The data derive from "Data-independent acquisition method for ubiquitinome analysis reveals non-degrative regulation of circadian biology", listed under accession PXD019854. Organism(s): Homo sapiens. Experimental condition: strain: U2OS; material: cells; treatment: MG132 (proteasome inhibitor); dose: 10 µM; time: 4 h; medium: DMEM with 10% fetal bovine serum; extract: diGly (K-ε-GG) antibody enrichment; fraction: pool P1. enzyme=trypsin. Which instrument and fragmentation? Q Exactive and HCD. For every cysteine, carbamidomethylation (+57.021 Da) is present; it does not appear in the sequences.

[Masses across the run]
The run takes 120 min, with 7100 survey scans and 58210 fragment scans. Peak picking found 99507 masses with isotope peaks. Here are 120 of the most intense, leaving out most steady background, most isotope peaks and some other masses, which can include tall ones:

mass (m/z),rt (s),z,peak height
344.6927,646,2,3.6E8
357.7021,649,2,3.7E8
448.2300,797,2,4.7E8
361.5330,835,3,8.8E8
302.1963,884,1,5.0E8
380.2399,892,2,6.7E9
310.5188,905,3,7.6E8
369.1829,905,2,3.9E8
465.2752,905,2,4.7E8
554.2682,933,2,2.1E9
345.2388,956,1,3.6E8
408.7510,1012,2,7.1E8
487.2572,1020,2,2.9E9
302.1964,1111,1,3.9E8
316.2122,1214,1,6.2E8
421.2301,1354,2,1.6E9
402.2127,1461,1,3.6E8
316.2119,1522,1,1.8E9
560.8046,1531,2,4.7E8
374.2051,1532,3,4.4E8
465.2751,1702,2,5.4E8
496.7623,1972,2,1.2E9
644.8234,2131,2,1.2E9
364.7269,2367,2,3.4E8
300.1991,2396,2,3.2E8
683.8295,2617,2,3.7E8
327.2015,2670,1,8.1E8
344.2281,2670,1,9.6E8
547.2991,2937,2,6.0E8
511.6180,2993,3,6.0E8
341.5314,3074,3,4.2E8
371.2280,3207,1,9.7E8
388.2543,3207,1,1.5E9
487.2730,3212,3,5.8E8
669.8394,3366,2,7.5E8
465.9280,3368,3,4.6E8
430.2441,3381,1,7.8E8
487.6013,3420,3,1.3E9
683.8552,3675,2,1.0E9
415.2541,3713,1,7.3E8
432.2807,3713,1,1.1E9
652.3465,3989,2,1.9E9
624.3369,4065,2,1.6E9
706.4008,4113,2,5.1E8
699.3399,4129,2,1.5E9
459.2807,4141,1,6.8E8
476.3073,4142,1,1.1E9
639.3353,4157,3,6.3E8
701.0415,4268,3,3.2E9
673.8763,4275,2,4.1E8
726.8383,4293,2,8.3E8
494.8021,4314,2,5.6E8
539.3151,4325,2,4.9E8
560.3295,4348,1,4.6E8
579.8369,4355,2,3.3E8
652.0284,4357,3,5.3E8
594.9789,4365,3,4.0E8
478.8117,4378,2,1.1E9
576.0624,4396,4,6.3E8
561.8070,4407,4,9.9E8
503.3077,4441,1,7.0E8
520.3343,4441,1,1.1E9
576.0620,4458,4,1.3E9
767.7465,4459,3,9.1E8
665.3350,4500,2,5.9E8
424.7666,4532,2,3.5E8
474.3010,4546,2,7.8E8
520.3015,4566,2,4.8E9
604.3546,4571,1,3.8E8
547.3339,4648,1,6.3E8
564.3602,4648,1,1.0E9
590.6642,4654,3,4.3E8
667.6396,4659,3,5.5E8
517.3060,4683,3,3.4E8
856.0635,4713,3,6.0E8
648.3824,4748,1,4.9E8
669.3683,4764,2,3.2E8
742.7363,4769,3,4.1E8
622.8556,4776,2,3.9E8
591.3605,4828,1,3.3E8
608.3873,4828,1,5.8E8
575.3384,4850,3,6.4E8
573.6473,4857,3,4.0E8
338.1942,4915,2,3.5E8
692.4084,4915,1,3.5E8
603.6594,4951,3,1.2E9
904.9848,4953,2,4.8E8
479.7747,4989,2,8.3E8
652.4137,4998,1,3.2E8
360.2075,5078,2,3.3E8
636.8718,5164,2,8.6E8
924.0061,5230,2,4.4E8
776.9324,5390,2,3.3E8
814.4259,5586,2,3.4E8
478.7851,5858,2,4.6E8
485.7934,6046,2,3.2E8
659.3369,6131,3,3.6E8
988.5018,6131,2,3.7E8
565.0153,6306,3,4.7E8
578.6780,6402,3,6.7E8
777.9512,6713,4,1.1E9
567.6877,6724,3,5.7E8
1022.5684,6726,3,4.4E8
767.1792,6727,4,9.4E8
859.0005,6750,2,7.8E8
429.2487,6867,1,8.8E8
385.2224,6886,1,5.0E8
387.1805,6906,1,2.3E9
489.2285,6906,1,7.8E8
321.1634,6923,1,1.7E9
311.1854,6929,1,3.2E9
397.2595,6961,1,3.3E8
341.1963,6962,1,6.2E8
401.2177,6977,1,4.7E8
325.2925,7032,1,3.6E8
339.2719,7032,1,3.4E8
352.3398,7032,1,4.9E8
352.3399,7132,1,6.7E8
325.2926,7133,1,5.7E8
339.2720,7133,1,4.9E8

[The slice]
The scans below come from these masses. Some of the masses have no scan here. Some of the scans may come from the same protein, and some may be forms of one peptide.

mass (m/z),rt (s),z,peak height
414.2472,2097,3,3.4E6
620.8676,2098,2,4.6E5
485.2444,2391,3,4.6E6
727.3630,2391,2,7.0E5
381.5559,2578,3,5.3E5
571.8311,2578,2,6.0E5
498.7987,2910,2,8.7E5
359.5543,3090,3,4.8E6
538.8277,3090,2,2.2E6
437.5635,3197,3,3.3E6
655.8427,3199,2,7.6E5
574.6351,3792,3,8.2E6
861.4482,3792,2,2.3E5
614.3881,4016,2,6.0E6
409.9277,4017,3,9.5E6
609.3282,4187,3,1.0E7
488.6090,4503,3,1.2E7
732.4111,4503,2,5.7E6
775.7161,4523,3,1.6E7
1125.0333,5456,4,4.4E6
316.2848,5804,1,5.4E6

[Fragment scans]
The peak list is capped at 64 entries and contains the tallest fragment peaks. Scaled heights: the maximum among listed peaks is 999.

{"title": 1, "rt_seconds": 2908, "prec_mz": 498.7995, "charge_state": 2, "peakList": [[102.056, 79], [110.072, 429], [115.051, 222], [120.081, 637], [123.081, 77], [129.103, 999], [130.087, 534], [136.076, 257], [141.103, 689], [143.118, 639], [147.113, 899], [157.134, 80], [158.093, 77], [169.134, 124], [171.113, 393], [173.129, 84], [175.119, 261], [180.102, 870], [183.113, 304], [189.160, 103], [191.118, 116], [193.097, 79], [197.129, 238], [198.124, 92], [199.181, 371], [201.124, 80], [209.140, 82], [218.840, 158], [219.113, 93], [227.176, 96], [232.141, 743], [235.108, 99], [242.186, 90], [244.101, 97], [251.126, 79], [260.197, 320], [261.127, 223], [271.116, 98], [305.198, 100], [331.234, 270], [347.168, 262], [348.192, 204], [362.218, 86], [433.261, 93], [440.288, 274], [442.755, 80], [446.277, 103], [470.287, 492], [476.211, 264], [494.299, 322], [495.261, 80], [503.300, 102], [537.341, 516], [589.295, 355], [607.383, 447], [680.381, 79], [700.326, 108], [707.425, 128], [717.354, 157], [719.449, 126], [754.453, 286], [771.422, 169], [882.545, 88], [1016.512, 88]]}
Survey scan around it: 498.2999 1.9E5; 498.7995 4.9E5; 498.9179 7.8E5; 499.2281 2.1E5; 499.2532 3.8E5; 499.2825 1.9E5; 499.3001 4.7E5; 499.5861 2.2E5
Labelled peaks:
Imm-F 120.081
y1-18 129.103
y1-17 130.087
Imm-Y 136.076
y1 147.113
y2-18 242.186
y2 260.197
y3 331.234
internal-IYA 348.192
a2 362.218
y4 494.299
internal-FIYA 495.261
b3 503.300
y5 607.383
y6 754.453
Best hit: K(+114.04)FIYALK 99%
Protein: HEAT repeat-containing protein 1 (HEATR1, Q9H583)

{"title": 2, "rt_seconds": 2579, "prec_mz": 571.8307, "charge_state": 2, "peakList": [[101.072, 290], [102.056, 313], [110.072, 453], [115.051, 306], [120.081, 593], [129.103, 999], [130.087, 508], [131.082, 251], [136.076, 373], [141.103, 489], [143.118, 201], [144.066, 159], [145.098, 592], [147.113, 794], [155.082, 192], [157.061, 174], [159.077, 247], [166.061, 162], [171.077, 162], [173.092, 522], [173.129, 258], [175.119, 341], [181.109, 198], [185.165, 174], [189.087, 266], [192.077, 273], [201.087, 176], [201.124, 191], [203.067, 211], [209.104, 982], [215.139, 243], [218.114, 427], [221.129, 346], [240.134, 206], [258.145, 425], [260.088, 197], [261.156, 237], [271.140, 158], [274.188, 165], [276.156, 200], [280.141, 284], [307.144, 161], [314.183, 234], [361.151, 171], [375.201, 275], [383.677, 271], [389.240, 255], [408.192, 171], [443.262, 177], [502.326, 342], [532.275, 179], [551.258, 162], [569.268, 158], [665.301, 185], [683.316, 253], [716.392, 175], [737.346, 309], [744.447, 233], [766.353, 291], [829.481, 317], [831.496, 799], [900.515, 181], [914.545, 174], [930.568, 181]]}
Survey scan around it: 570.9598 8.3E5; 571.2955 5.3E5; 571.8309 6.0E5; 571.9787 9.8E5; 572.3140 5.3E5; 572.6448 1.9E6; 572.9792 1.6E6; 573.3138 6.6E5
Labelled peaks:
y1-18 129.103
y1-17 130.087
y1 147.113
y2 261.156
b2 314.183
y3 375.201
y6 716.392
y7 829.481
y8 900.515
Best hit: K(+114.04)ALDLLNNK 90%
Protein: HEAT repeat-containing protein 1 (HEATR1, Q9H583)

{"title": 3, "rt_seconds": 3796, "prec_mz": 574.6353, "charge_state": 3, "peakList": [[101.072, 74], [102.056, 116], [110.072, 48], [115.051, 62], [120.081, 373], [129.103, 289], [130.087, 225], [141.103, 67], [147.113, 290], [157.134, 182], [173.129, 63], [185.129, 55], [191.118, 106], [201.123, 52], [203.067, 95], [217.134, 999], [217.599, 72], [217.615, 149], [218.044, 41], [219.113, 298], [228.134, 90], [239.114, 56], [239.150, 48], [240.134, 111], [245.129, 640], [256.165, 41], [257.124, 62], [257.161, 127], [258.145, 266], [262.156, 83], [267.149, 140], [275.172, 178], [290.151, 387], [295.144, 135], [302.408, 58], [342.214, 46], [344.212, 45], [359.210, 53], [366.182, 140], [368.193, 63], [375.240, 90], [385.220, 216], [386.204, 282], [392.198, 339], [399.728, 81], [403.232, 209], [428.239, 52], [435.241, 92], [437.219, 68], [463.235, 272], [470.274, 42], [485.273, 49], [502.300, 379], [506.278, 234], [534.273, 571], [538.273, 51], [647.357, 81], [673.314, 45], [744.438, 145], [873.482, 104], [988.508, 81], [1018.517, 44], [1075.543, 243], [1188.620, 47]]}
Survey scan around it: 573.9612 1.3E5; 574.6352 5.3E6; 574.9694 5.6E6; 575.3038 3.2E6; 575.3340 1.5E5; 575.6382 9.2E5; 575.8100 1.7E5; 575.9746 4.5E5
Labelled peaks:
Imm-Q 101.072
Imm-E 102.056
Imm-F 120.081
y1-18 129.103
y1-17 130.087
y1 147.113
internal-AI-28 157.134
internal-IS-28 173.129
internal-AI 185.129
internal-FA-28 191.118
internal-IS 201.123
internal-SD 203.067
a2 217.134
internal-FA 219.113
internal-VQ 228.134
b2 245.129
internal-AAI 256.165
internal-QQ 257.124
y2-18 257.161
y2-17 258.145
internal-FF-28 267.149
y2 275.172
internal-FAA 290.151
internal-FF 295.144
internal-K(+114.04)V 342.214
internal-FFA 366.182
y3-18 385.220
y3-17 386.204
b3 392.198
y3 403.232
y6-18^2 428.239
a4 435.241
internal-FFAA 437.219
b4 463.235
internal-K(+114.04)VQ 470.274
y4-17 485.273
y4 502.300
a5 506.278
b5 534.273
y8^2 538.273
b6 647.357
y5 744.438
y6 873.482
y7 988.508
y8 1075.543
y9 1188.620
Best hit: PFFAAISDEK(+114.04)VQQK 99%
Protein: HEAT repeat-containing protein 1 (HEATR1, Q9H583)

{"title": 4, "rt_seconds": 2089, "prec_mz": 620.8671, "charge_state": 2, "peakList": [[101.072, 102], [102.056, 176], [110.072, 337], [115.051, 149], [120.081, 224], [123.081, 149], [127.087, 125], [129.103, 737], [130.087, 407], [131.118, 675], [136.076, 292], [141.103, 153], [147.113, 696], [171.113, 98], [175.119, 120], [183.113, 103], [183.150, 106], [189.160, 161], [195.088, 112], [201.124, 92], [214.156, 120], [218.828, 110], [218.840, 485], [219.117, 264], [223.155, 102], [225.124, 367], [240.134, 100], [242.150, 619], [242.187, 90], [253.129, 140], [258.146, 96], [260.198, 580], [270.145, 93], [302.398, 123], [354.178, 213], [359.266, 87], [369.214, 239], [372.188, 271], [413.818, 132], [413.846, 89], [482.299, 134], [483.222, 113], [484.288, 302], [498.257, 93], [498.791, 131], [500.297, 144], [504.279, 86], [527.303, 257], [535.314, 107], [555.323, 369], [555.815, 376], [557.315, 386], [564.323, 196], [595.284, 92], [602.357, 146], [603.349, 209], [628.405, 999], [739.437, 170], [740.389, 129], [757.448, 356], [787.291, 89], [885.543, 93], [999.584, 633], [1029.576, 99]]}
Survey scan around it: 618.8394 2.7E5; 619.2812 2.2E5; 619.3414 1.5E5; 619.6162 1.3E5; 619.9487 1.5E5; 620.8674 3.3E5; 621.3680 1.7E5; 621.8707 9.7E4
Labelled peaks:
Imm-Q 101.072
Imm-E 102.056
y1-18 129.103
y1-17 130.087
y1 147.113
internal-AV 171.113
a2 214.156
b2-17 225.124
b2 242.150
y2-18 242.187
y2 260.198
internal-PTA 270.145
internal-K(+114.04)E-18 354.178
y3 359.266
internal-PTAV 369.214
internal-K(+114.04)E 372.188
internal-PTAVL 482.299
b3 484.288
y8^2 500.297
y9-18^2 555.323
y9-17^2 555.815
y9^2 564.323
y6 628.405
y7-18 739.437
y7 757.448
y8 999.584
Best hit: IQK(+114.04)EPTAVLK 98%
Protein: HEAT repeat-containing protein 1 (HEATR1, Q9H583)

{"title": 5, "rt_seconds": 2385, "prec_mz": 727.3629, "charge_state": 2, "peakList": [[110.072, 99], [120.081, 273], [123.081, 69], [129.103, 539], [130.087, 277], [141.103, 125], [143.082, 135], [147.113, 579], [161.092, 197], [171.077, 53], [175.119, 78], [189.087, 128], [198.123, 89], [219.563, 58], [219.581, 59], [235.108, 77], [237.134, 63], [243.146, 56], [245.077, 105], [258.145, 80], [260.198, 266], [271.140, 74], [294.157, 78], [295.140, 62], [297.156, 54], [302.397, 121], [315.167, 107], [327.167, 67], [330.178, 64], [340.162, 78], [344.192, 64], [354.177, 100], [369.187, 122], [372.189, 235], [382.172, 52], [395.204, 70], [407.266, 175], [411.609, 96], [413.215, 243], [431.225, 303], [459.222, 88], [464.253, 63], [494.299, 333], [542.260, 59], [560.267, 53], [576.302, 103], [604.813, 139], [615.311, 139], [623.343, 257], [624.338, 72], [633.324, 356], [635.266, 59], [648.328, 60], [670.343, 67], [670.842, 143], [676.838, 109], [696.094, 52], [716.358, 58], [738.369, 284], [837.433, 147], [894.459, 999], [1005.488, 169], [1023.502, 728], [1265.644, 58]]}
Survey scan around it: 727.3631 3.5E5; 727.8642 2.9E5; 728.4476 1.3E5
Labelled peaks:
Imm-F 120.081
y1-18 129.103
y1-17 130.087
y1 147.113
a2 161.092
b2-18 171.077
b2 189.087
internal-SF 235.108
internal-DE 245.077
y2 260.198
internal-SK(+114.04) 330.178
internal-K(+114.04)E-28 344.192
internal-K(+114.04)E-18 354.177
internal-K(+114.04)E 372.189
y3 407.266
b3-18 413.215
b3 431.225
internal-SK(+114.04)E 459.222
y4 494.299
b4-18 542.260
b4 560.267
y5 623.343
y10^2 633.324
y11^2 676.838
b6 716.358
y6 738.369
y7 837.433
y8 894.459
y9-18 1005.488
y9 1023.502
y10 1265.644
Best hit: TSK(+114.04)EGVDESFIK 99%
Protein: HEAT repeat-containing protein 1 (HEATR1, Q9H583)

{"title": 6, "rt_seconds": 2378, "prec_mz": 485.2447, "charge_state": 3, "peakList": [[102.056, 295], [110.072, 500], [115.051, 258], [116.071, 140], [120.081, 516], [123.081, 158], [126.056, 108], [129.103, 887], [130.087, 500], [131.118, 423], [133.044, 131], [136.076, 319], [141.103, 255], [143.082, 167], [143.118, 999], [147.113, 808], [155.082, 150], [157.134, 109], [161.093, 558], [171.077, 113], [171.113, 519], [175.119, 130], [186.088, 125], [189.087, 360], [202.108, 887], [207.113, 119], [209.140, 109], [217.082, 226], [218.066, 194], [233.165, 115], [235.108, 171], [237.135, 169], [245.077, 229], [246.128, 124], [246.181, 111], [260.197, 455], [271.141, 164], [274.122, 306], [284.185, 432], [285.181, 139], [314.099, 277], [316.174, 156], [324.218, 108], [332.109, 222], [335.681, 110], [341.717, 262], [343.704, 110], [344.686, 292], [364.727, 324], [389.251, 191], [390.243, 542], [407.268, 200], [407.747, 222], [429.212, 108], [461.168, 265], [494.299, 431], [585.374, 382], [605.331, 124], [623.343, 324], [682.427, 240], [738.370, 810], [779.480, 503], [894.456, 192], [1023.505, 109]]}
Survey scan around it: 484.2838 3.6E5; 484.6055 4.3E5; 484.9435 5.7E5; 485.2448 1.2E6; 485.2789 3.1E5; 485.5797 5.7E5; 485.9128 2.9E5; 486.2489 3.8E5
The same neutral mass as scan 5, in a different charge state and at about the same time. Recurring here: scan 5's y1, y2, y3, y4, y5, y6, y8 and y9.
Labelled peaks:
Imm-E 102.056
Imm-F 120.081
y1-18 129.103
y1-17 130.087
y1 147.113
a2 161.093
b2-18 171.077
b2 189.087
b3-18^2 207.113
y2 260.197
internal-DES-18 314.099
internal-DES 332.109
y3-17 390.243
y3 407.268
internal-K(+114.04)EG 429.212
y4 494.299
y5-18 605.331
y5 623.343
y6 738.370
y8 894.456
y9 1023.505
Best hit: TSK(+114.04)EGVDESFIK 99%
Protein: HEAT repeat-containing protein 1 (HEATR1, Q9H583)

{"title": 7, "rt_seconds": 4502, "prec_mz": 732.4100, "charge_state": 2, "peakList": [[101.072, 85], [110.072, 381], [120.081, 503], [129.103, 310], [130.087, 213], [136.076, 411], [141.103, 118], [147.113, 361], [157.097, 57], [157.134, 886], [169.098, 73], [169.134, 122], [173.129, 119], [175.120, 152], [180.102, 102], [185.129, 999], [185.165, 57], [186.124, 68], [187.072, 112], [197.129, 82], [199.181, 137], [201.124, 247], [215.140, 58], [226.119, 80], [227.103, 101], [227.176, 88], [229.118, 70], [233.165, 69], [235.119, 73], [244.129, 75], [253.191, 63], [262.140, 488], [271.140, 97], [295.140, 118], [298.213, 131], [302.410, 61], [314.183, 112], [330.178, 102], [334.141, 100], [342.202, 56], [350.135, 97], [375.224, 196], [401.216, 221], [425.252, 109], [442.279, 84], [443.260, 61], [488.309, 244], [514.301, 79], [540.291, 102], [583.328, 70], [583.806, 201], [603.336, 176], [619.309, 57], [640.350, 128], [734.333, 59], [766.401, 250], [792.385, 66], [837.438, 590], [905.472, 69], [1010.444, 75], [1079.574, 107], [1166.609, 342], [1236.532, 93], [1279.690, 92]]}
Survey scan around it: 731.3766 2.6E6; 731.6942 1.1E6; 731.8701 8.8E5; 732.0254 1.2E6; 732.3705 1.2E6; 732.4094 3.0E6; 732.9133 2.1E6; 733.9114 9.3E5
Labelled peaks:
y1-18 129.103
y1-17 130.087
Imm-Y 136.076
y1 147.113
a2 157.134
internal-LS-28 173.129
b2 185.129
internal-LL-28 199.181
internal-LS 201.124
internal-LL 227.176
internal-DL 229.118
y2-18 244.129
y2 262.140
b3 298.213
internal-K(+114.04)A 314.183
internal-SK(+114.04) 330.178
internal-DLL 342.202
internal-AYD 350.135
y3 375.224
internal-SK(+114.04)A 401.216
internal-LSK(+114.04)-18 425.252
internal-LSK(+114.04) 443.260
y4 488.309
internal-LSK(+114.04)A 514.301
y8^2 540.291
y9^2 583.806
y5 603.336
y10^2 640.350
y6 766.401
y7 837.438
y8 1079.574
y9 1166.609
y10 1279.690
Best hit: ALLSK(+114.04)AYDLLDK 99%
Protein: HEAT repeat-containing protein 1 (HEATR1, Q9H583)

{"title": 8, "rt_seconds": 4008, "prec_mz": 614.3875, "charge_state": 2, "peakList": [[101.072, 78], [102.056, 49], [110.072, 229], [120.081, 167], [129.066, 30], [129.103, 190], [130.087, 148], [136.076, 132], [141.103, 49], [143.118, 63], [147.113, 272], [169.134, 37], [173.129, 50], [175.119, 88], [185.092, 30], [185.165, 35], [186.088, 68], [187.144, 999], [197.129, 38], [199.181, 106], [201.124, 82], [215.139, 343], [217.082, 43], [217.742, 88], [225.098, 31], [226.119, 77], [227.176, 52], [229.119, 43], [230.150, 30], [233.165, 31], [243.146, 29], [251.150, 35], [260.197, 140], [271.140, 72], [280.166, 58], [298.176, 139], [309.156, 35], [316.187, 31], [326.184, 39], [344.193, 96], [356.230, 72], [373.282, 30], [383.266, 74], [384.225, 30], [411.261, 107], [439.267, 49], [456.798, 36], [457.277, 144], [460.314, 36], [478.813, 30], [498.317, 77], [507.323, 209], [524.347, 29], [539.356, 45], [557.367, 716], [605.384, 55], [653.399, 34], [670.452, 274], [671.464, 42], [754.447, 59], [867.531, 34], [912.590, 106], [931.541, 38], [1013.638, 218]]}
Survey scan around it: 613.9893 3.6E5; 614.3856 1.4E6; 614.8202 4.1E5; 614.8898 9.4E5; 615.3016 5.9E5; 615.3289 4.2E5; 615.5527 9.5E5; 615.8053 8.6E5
Labelled peaks:
y1-18 129.103
y1-17 130.087
y1 147.113
internal-SL-28 173.129
internal-PS 185.092
a2 187.144
b2-18 197.129
internal-LI-28 199.181
internal-SL 201.124
b2 215.139
internal-LI 227.176
y2 260.197
b3-18 298.176
b3 316.187
internal-TK(+114.04)-18 326.184
internal-TK(+114.04) 344.193
internal-K(+114.04)I 356.230
y3 373.282
internal-IPSL 411.261
internal-LTK(+114.04)-18 439.267
y7^2 456.798
internal-LTK(+114.04) 457.277
y4 460.314
y8-18^2 498.317
y8^2 507.323
y5-18 539.356
y5 557.367
p-18^2 605.384
b5-18 653.399
y6 670.452
y7 912.590
y8 1013.638
Best hit: TLTK(+114.04)IPSLIK 99%
Protein: HEAT repeat-containing protein 1 (HEATR1, Q9H583)

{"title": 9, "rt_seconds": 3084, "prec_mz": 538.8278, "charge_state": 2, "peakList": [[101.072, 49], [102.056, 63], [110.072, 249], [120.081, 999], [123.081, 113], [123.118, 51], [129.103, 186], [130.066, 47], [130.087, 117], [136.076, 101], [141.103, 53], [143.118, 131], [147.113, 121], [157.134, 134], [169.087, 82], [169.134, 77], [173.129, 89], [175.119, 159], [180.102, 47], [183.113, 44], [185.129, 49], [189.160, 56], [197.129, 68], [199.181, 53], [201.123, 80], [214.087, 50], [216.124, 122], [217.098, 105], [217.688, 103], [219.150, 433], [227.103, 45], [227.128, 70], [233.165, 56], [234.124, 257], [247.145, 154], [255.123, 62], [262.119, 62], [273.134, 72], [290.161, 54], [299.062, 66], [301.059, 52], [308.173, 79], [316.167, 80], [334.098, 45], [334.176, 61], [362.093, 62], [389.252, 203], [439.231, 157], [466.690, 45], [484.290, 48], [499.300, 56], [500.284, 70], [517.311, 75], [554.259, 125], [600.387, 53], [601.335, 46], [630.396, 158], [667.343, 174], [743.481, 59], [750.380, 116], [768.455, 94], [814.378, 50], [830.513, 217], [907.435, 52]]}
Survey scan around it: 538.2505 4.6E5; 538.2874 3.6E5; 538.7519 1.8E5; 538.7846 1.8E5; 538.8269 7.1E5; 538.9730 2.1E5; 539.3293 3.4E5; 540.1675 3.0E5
Labelled peaks:
Imm-Q 101.072
Imm-F 120.081
y1-18 129.103
y1-17 130.087
y1 147.113
a2 219.150
b2 247.145
b3-18 316.167
b3 334.176
y2 389.252
internal-LQK(+114.04) 484.290
y3-18 499.300
y3-17 500.284
y3 517.311
y4 630.396
y5 743.481
y6 830.513
Best hit: VFSLLQK(+114.04)K 99%
Protein: HEAT repeat-containing protein 1 (HEATR1, Q9H583)

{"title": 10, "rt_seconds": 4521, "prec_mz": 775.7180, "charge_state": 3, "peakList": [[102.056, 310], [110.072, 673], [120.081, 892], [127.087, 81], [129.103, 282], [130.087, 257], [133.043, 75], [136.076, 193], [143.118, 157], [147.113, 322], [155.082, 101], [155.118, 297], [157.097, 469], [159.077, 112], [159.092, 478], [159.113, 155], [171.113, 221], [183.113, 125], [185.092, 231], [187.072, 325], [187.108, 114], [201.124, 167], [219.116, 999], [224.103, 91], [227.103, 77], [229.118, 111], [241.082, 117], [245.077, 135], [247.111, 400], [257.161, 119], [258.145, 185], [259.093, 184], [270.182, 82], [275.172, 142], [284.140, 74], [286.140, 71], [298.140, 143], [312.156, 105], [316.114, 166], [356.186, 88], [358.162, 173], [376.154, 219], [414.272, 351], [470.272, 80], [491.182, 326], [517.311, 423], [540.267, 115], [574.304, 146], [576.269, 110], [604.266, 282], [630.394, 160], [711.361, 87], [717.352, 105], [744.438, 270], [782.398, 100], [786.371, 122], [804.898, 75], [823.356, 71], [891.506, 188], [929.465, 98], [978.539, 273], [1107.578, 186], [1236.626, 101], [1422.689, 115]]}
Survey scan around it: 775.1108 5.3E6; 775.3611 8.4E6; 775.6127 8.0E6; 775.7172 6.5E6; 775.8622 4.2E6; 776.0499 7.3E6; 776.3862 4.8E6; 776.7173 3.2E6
Labelled peaks:
Imm-E 102.056
Imm-F 120.081
y1-18 129.103
y1-17 130.087
y1 147.113
internal-VG 157.097
internal-GE-28 159.077
internal-SV-28 159.113
b2-64 183.113
internal-GE 187.072
internal-SV 187.108
internal-IS 201.124
a2 219.116
internal-VE 229.118
internal-EE-18 241.082
internal-ED 245.077
b2 247.111
y2-18 257.161
y2-17 258.145
internal-EE 259.093
y2 275.172
internal-VGE 286.140
b3-64 312.156
internal-GEE 316.114
internal-EDL 358.162
b3 376.154
internal-NLK(+114.04) 470.272
b4 491.182
y3 517.311
b5-64 540.267
a5 576.269
b5 604.266
y4 630.394
b6 717.352
y5 744.438
b7-18 786.371
y13^2 804.898
y6 891.506
y7 978.539
y8 1107.578
y9 1236.626
y11 1422.689
Best hit: M(+15.99)VEDLISVGEEESFNLK(+114.04)QK 99%
Protein: HEAT repeat-containing protein 1 (HEATR1, Q9H583)
Likely co-fragmented peptide: SPWGCVGHGALYHSQSPEAFFAHCPGIK, charge 4, m/z 775.11; its peaks: b2 185.092, y4 414.272, y5 574.304, y6 711.361, y7 782.398, y8 929.465

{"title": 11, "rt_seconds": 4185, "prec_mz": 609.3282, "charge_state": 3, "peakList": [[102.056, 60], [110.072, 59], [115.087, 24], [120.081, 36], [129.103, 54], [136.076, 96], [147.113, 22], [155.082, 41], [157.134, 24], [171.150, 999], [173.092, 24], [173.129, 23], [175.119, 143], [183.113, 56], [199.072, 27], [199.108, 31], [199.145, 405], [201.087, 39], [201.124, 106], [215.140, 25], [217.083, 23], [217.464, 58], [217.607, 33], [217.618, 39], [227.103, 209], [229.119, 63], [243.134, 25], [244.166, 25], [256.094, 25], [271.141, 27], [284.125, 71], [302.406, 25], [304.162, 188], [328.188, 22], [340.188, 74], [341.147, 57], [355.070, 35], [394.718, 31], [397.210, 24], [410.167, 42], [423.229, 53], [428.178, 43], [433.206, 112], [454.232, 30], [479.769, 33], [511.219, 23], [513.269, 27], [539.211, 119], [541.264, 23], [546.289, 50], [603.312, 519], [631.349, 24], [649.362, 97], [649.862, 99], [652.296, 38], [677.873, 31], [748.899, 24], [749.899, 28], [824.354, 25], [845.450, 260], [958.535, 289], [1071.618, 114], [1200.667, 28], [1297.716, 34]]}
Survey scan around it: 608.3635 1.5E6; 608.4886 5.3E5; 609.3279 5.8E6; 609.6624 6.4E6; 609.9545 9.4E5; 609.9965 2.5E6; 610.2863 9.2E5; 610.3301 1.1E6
Labelled peaks:
Imm-E 102.056
internal-GP 155.082
a2 171.150
y1 175.119
internal-ES-18 199.072
internal-PE-28 199.108
b2 199.145
internal-VE-28 201.124
internal-EI-28 215.140
internal-ES 217.083
internal-PE 227.103
internal-VE 229.119
internal-EI 243.134
internal-GPE 284.125
y2 304.162
b3 328.188
internal-PEI 340.188
internal-GGPE 341.147
b4-18 397.210
y6^2 423.229
y3 433.206
b5-18 454.232
y7^2 479.769
y4 546.289
y5 603.312
y10^2 649.362
y10^2 13C 649.862
y11^2 677.873
y13^2 749.899
y6 845.450
y7 958.535
y8 1071.618
y9 1200.667
y10 1297.716
Best hit: VVESGGPEILK(+114.04)GLEER 99%
Protein: HEAT repeat-containing protein 1 (HEATR1, Q9H583)

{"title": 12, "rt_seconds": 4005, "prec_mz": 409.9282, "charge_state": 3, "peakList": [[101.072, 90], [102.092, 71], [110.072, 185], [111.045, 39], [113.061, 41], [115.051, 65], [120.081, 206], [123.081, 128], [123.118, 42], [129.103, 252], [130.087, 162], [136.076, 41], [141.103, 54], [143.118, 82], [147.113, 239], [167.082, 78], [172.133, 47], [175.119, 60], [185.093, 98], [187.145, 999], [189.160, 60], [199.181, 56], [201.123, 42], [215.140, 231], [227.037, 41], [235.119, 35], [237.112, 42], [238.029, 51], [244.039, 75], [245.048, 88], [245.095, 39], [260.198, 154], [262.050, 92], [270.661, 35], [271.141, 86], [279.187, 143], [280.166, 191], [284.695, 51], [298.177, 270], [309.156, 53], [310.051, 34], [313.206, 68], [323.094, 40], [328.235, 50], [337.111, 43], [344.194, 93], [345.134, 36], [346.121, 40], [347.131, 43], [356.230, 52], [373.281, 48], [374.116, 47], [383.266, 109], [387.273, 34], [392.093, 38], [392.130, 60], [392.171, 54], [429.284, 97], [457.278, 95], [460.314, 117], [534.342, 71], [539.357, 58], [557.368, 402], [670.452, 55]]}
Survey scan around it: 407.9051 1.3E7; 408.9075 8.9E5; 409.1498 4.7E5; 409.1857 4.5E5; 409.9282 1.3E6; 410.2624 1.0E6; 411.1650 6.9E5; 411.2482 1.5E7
Same neutral mass as scan 8, in a different charge state and at about the same time. Recurring here: scan 8's b2, y1, y2, y3, y4, y5 and y6.
Labelled peaks:
y1-18 129.103
y1-17 130.087
y1 147.113
internal-PS-18 167.082
internal-PS 185.093
y3^2 187.145
internal-SL 201.123
b2 215.140
y2 260.198
b4-18^2 270.661
y5^2 279.187
b3-18 298.177
internal-K(+114.04)I-28 328.235
internal-TK(+114.04) 344.194
internal-K(+114.04)I 356.230
y3 373.281
internal-LTK(+114.04) 457.278
y4 460.314
y5-18 539.357
y5 557.368
y6 670.452
Best hit: TLTK(+114.04)IPSLIK 99%
Protein: HEAT repeat-containing protein 1 (HEATR1, Q9H583)

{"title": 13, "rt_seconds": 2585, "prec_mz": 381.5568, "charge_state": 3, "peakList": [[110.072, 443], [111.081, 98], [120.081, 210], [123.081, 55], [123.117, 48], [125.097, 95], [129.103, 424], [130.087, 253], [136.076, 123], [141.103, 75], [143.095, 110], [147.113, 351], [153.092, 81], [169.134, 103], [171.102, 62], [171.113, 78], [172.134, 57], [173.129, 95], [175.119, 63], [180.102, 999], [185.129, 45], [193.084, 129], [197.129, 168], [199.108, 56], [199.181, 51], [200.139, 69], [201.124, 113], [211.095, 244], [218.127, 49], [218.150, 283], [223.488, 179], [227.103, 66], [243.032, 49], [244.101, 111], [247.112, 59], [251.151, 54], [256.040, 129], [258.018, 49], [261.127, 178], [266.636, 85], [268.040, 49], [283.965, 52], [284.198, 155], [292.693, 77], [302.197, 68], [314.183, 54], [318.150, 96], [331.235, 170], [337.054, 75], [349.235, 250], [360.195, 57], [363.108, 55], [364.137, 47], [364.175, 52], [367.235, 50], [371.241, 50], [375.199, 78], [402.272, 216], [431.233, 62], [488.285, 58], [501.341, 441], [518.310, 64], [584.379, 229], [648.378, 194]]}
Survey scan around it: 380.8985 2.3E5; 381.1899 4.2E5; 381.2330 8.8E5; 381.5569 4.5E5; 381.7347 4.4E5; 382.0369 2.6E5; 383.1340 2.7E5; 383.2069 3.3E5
The same neutral mass as scan 2, at another charge and at about the same time. Recurring here: scan 2's b2, y1 and y3.
Labelled peaks:
y1-18 129.103
y1-17 130.087
y1 147.113
b2 314.183
y3 375.199
y4 488.285
Best hit: K(+114.04)ALDLLNNK 90%
Protein: HEAT repeat-containing protein 1 (HEATR1, Q9H583)
Likely co-fragmented peptide: LM(+15.99)VALAK, charge 2, m/z 381.23; its peaks: y2 218.150, b2 261.127, y3 331.235, b3 360.195, y4 402.272, b4 431.233, y5 501.341, y6 648.378

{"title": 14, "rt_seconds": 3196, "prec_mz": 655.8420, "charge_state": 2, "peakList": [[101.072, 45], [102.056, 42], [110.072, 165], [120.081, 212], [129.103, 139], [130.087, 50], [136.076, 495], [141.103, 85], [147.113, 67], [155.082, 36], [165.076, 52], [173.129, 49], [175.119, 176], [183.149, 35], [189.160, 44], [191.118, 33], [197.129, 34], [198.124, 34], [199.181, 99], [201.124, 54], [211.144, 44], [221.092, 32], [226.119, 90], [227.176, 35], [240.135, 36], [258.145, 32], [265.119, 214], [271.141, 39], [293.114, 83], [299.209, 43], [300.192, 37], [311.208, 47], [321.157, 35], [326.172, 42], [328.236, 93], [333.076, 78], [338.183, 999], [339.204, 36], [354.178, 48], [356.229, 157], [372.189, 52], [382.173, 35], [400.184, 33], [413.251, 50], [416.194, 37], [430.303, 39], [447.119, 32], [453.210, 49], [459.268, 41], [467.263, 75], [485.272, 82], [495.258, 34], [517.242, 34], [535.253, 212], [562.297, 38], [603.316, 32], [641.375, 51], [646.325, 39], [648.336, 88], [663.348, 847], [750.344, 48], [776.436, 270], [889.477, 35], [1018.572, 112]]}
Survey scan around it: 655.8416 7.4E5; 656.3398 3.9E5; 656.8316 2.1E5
Labelled peaks:
Imm-E 102.056
Imm-Y 136.076
y1 175.119
internal-LP-28 183.149
internal-LP 211.144
a2 265.119
b2 293.114
y2-17 321.157
internal-PLD 326.172
internal-K(+114.04)L-28 328.236
y2 338.183
internal-EK(+114.04)-18 354.178
internal-K(+114.04)L 356.229
internal-EK(+114.04) 372.189
y3 453.210
internal-EK(+114.04)L-18 467.263
internal-EK(+114.04)L 485.272
b3-18 517.242
b3 535.253
y5-17 646.325
b4 648.336
y5 663.348
y6 776.436
y7 1018.572
Best hit: YEK(+114.04)LPLDYR 99%
Protein: KICSTOR complex protein SZT2 (SZT2, Q5T011)

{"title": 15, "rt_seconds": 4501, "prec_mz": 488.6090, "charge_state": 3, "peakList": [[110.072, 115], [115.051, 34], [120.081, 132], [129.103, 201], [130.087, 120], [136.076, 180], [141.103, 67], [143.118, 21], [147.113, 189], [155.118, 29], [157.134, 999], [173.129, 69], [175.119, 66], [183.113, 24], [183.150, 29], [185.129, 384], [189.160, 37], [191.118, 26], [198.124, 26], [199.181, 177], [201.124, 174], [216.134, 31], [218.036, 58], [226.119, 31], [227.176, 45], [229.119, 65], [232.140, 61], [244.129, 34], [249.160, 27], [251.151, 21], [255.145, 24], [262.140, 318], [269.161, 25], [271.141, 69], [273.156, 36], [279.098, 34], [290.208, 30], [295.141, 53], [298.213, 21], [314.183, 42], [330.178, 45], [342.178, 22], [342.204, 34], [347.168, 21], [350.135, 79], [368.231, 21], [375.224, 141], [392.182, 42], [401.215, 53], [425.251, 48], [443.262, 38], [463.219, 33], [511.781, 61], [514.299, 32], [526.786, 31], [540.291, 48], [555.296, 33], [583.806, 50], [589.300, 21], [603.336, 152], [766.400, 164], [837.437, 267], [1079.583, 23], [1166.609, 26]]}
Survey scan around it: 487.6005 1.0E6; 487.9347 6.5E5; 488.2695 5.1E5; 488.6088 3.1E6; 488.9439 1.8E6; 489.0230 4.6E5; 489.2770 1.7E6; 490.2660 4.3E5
Same neutral mass as scan 7, at another charge and at about the same time. Shared peaks include scan 7's y3, y5, y6, y7, y8, y8^2, y9 and y9^2.
Labelled peaks:
y1-18 129.103
y1-17 130.087
Imm-Y 136.076
y1 147.113
a2 157.134
internal-LS-28 173.129
internal-LS-18 183.113
b2 185.129
internal-LL-28 199.181
internal-LS 201.124
internal-LL 227.176
internal-DL 229.119
y2-18 244.129
y2 262.140
internal-YD 279.098
b3 298.213
internal-K(+114.04)A 314.183
internal-SK(+114.04) 330.178
internal-DLL 342.204
internal-AYD 350.135
y3 375.224
internal-YDL 392.182
internal-SK(+114.04)A 401.215
internal-LSK(+114.04)-18 425.251
internal-LSK(+114.04) 443.262
internal-AYDL 463.219
internal-LSK(+114.04)A 514.299
y8^2 540.291
y9^2 583.806
y5 603.336
y6 766.400
y7 837.437
y8 1079.583
y9 1166.609
Best hit: ALLSK(+114.04)AYDLLDK 99%
Protein: HEAT repeat-containing protein 1 (HEATR1, Q9H583)

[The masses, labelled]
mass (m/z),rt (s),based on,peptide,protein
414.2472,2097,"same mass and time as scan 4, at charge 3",IQK(+114.04)EPTAVLK,HEATR1
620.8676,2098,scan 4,IQK(+114.04)EPTAVLK,HEATR1
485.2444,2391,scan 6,TSK(+114.04)EGVDESFIK,HEATR1
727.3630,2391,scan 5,TSK(+114.04)EGVDESFIK,HEATR1
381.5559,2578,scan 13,K(+114.04)ALDLLNNK,HEATR1
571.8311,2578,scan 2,K(+114.04)ALDLLNNK,HEATR1
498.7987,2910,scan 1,K(+114.04)FIYALK,HEATR1
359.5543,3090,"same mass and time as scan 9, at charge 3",VFSLLQK(+114.04)K,HEATR1
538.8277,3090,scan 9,VFSLLQK(+114.04)K,HEATR1
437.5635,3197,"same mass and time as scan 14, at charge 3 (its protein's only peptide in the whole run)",YEK(+114.04)LPLDYR,SZT2 (rests on one peptide)
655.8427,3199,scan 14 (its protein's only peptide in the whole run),YEK(+114.04)LPLDYR,SZT2 (rests on one peptide)
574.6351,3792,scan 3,PFFAAISDEK(+114.04)VQQK,HEATR1
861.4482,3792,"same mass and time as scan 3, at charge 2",PFFAAISDEK(+114.04)VQQK,HEATR1
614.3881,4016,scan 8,TLTK(+114.04)IPSLIK,HEATR1
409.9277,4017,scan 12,TLTK(+114.04)IPSLIK,HEATR1
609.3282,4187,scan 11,VVESGGPEILK(+114.04)GLEER,HEATR1
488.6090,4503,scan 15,ALLSK(+114.04)AYDLLDK,HEATR1
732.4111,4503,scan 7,ALLSK(+114.04)AYDLLDK,HEATR1
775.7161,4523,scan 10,M(+15.99)VEDLISVGEEESFNLK(+114.04)QK,HEATR1
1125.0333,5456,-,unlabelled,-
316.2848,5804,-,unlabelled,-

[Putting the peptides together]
- Scans 1, 2, 3, 4, 5, 6, 7, 8, 9, 10, 11, 12, 13 and 15: 10 peptides of HEAT repeat-containing protein 1 (HEATR1, Q9H583). These scans cover residues 289-298, 508-519, 683-701, 729-736, 795-801, 1045-1054, 1113-1126, 1534-1549, 1579-1590 and 1618-1626 of its 2144 residues.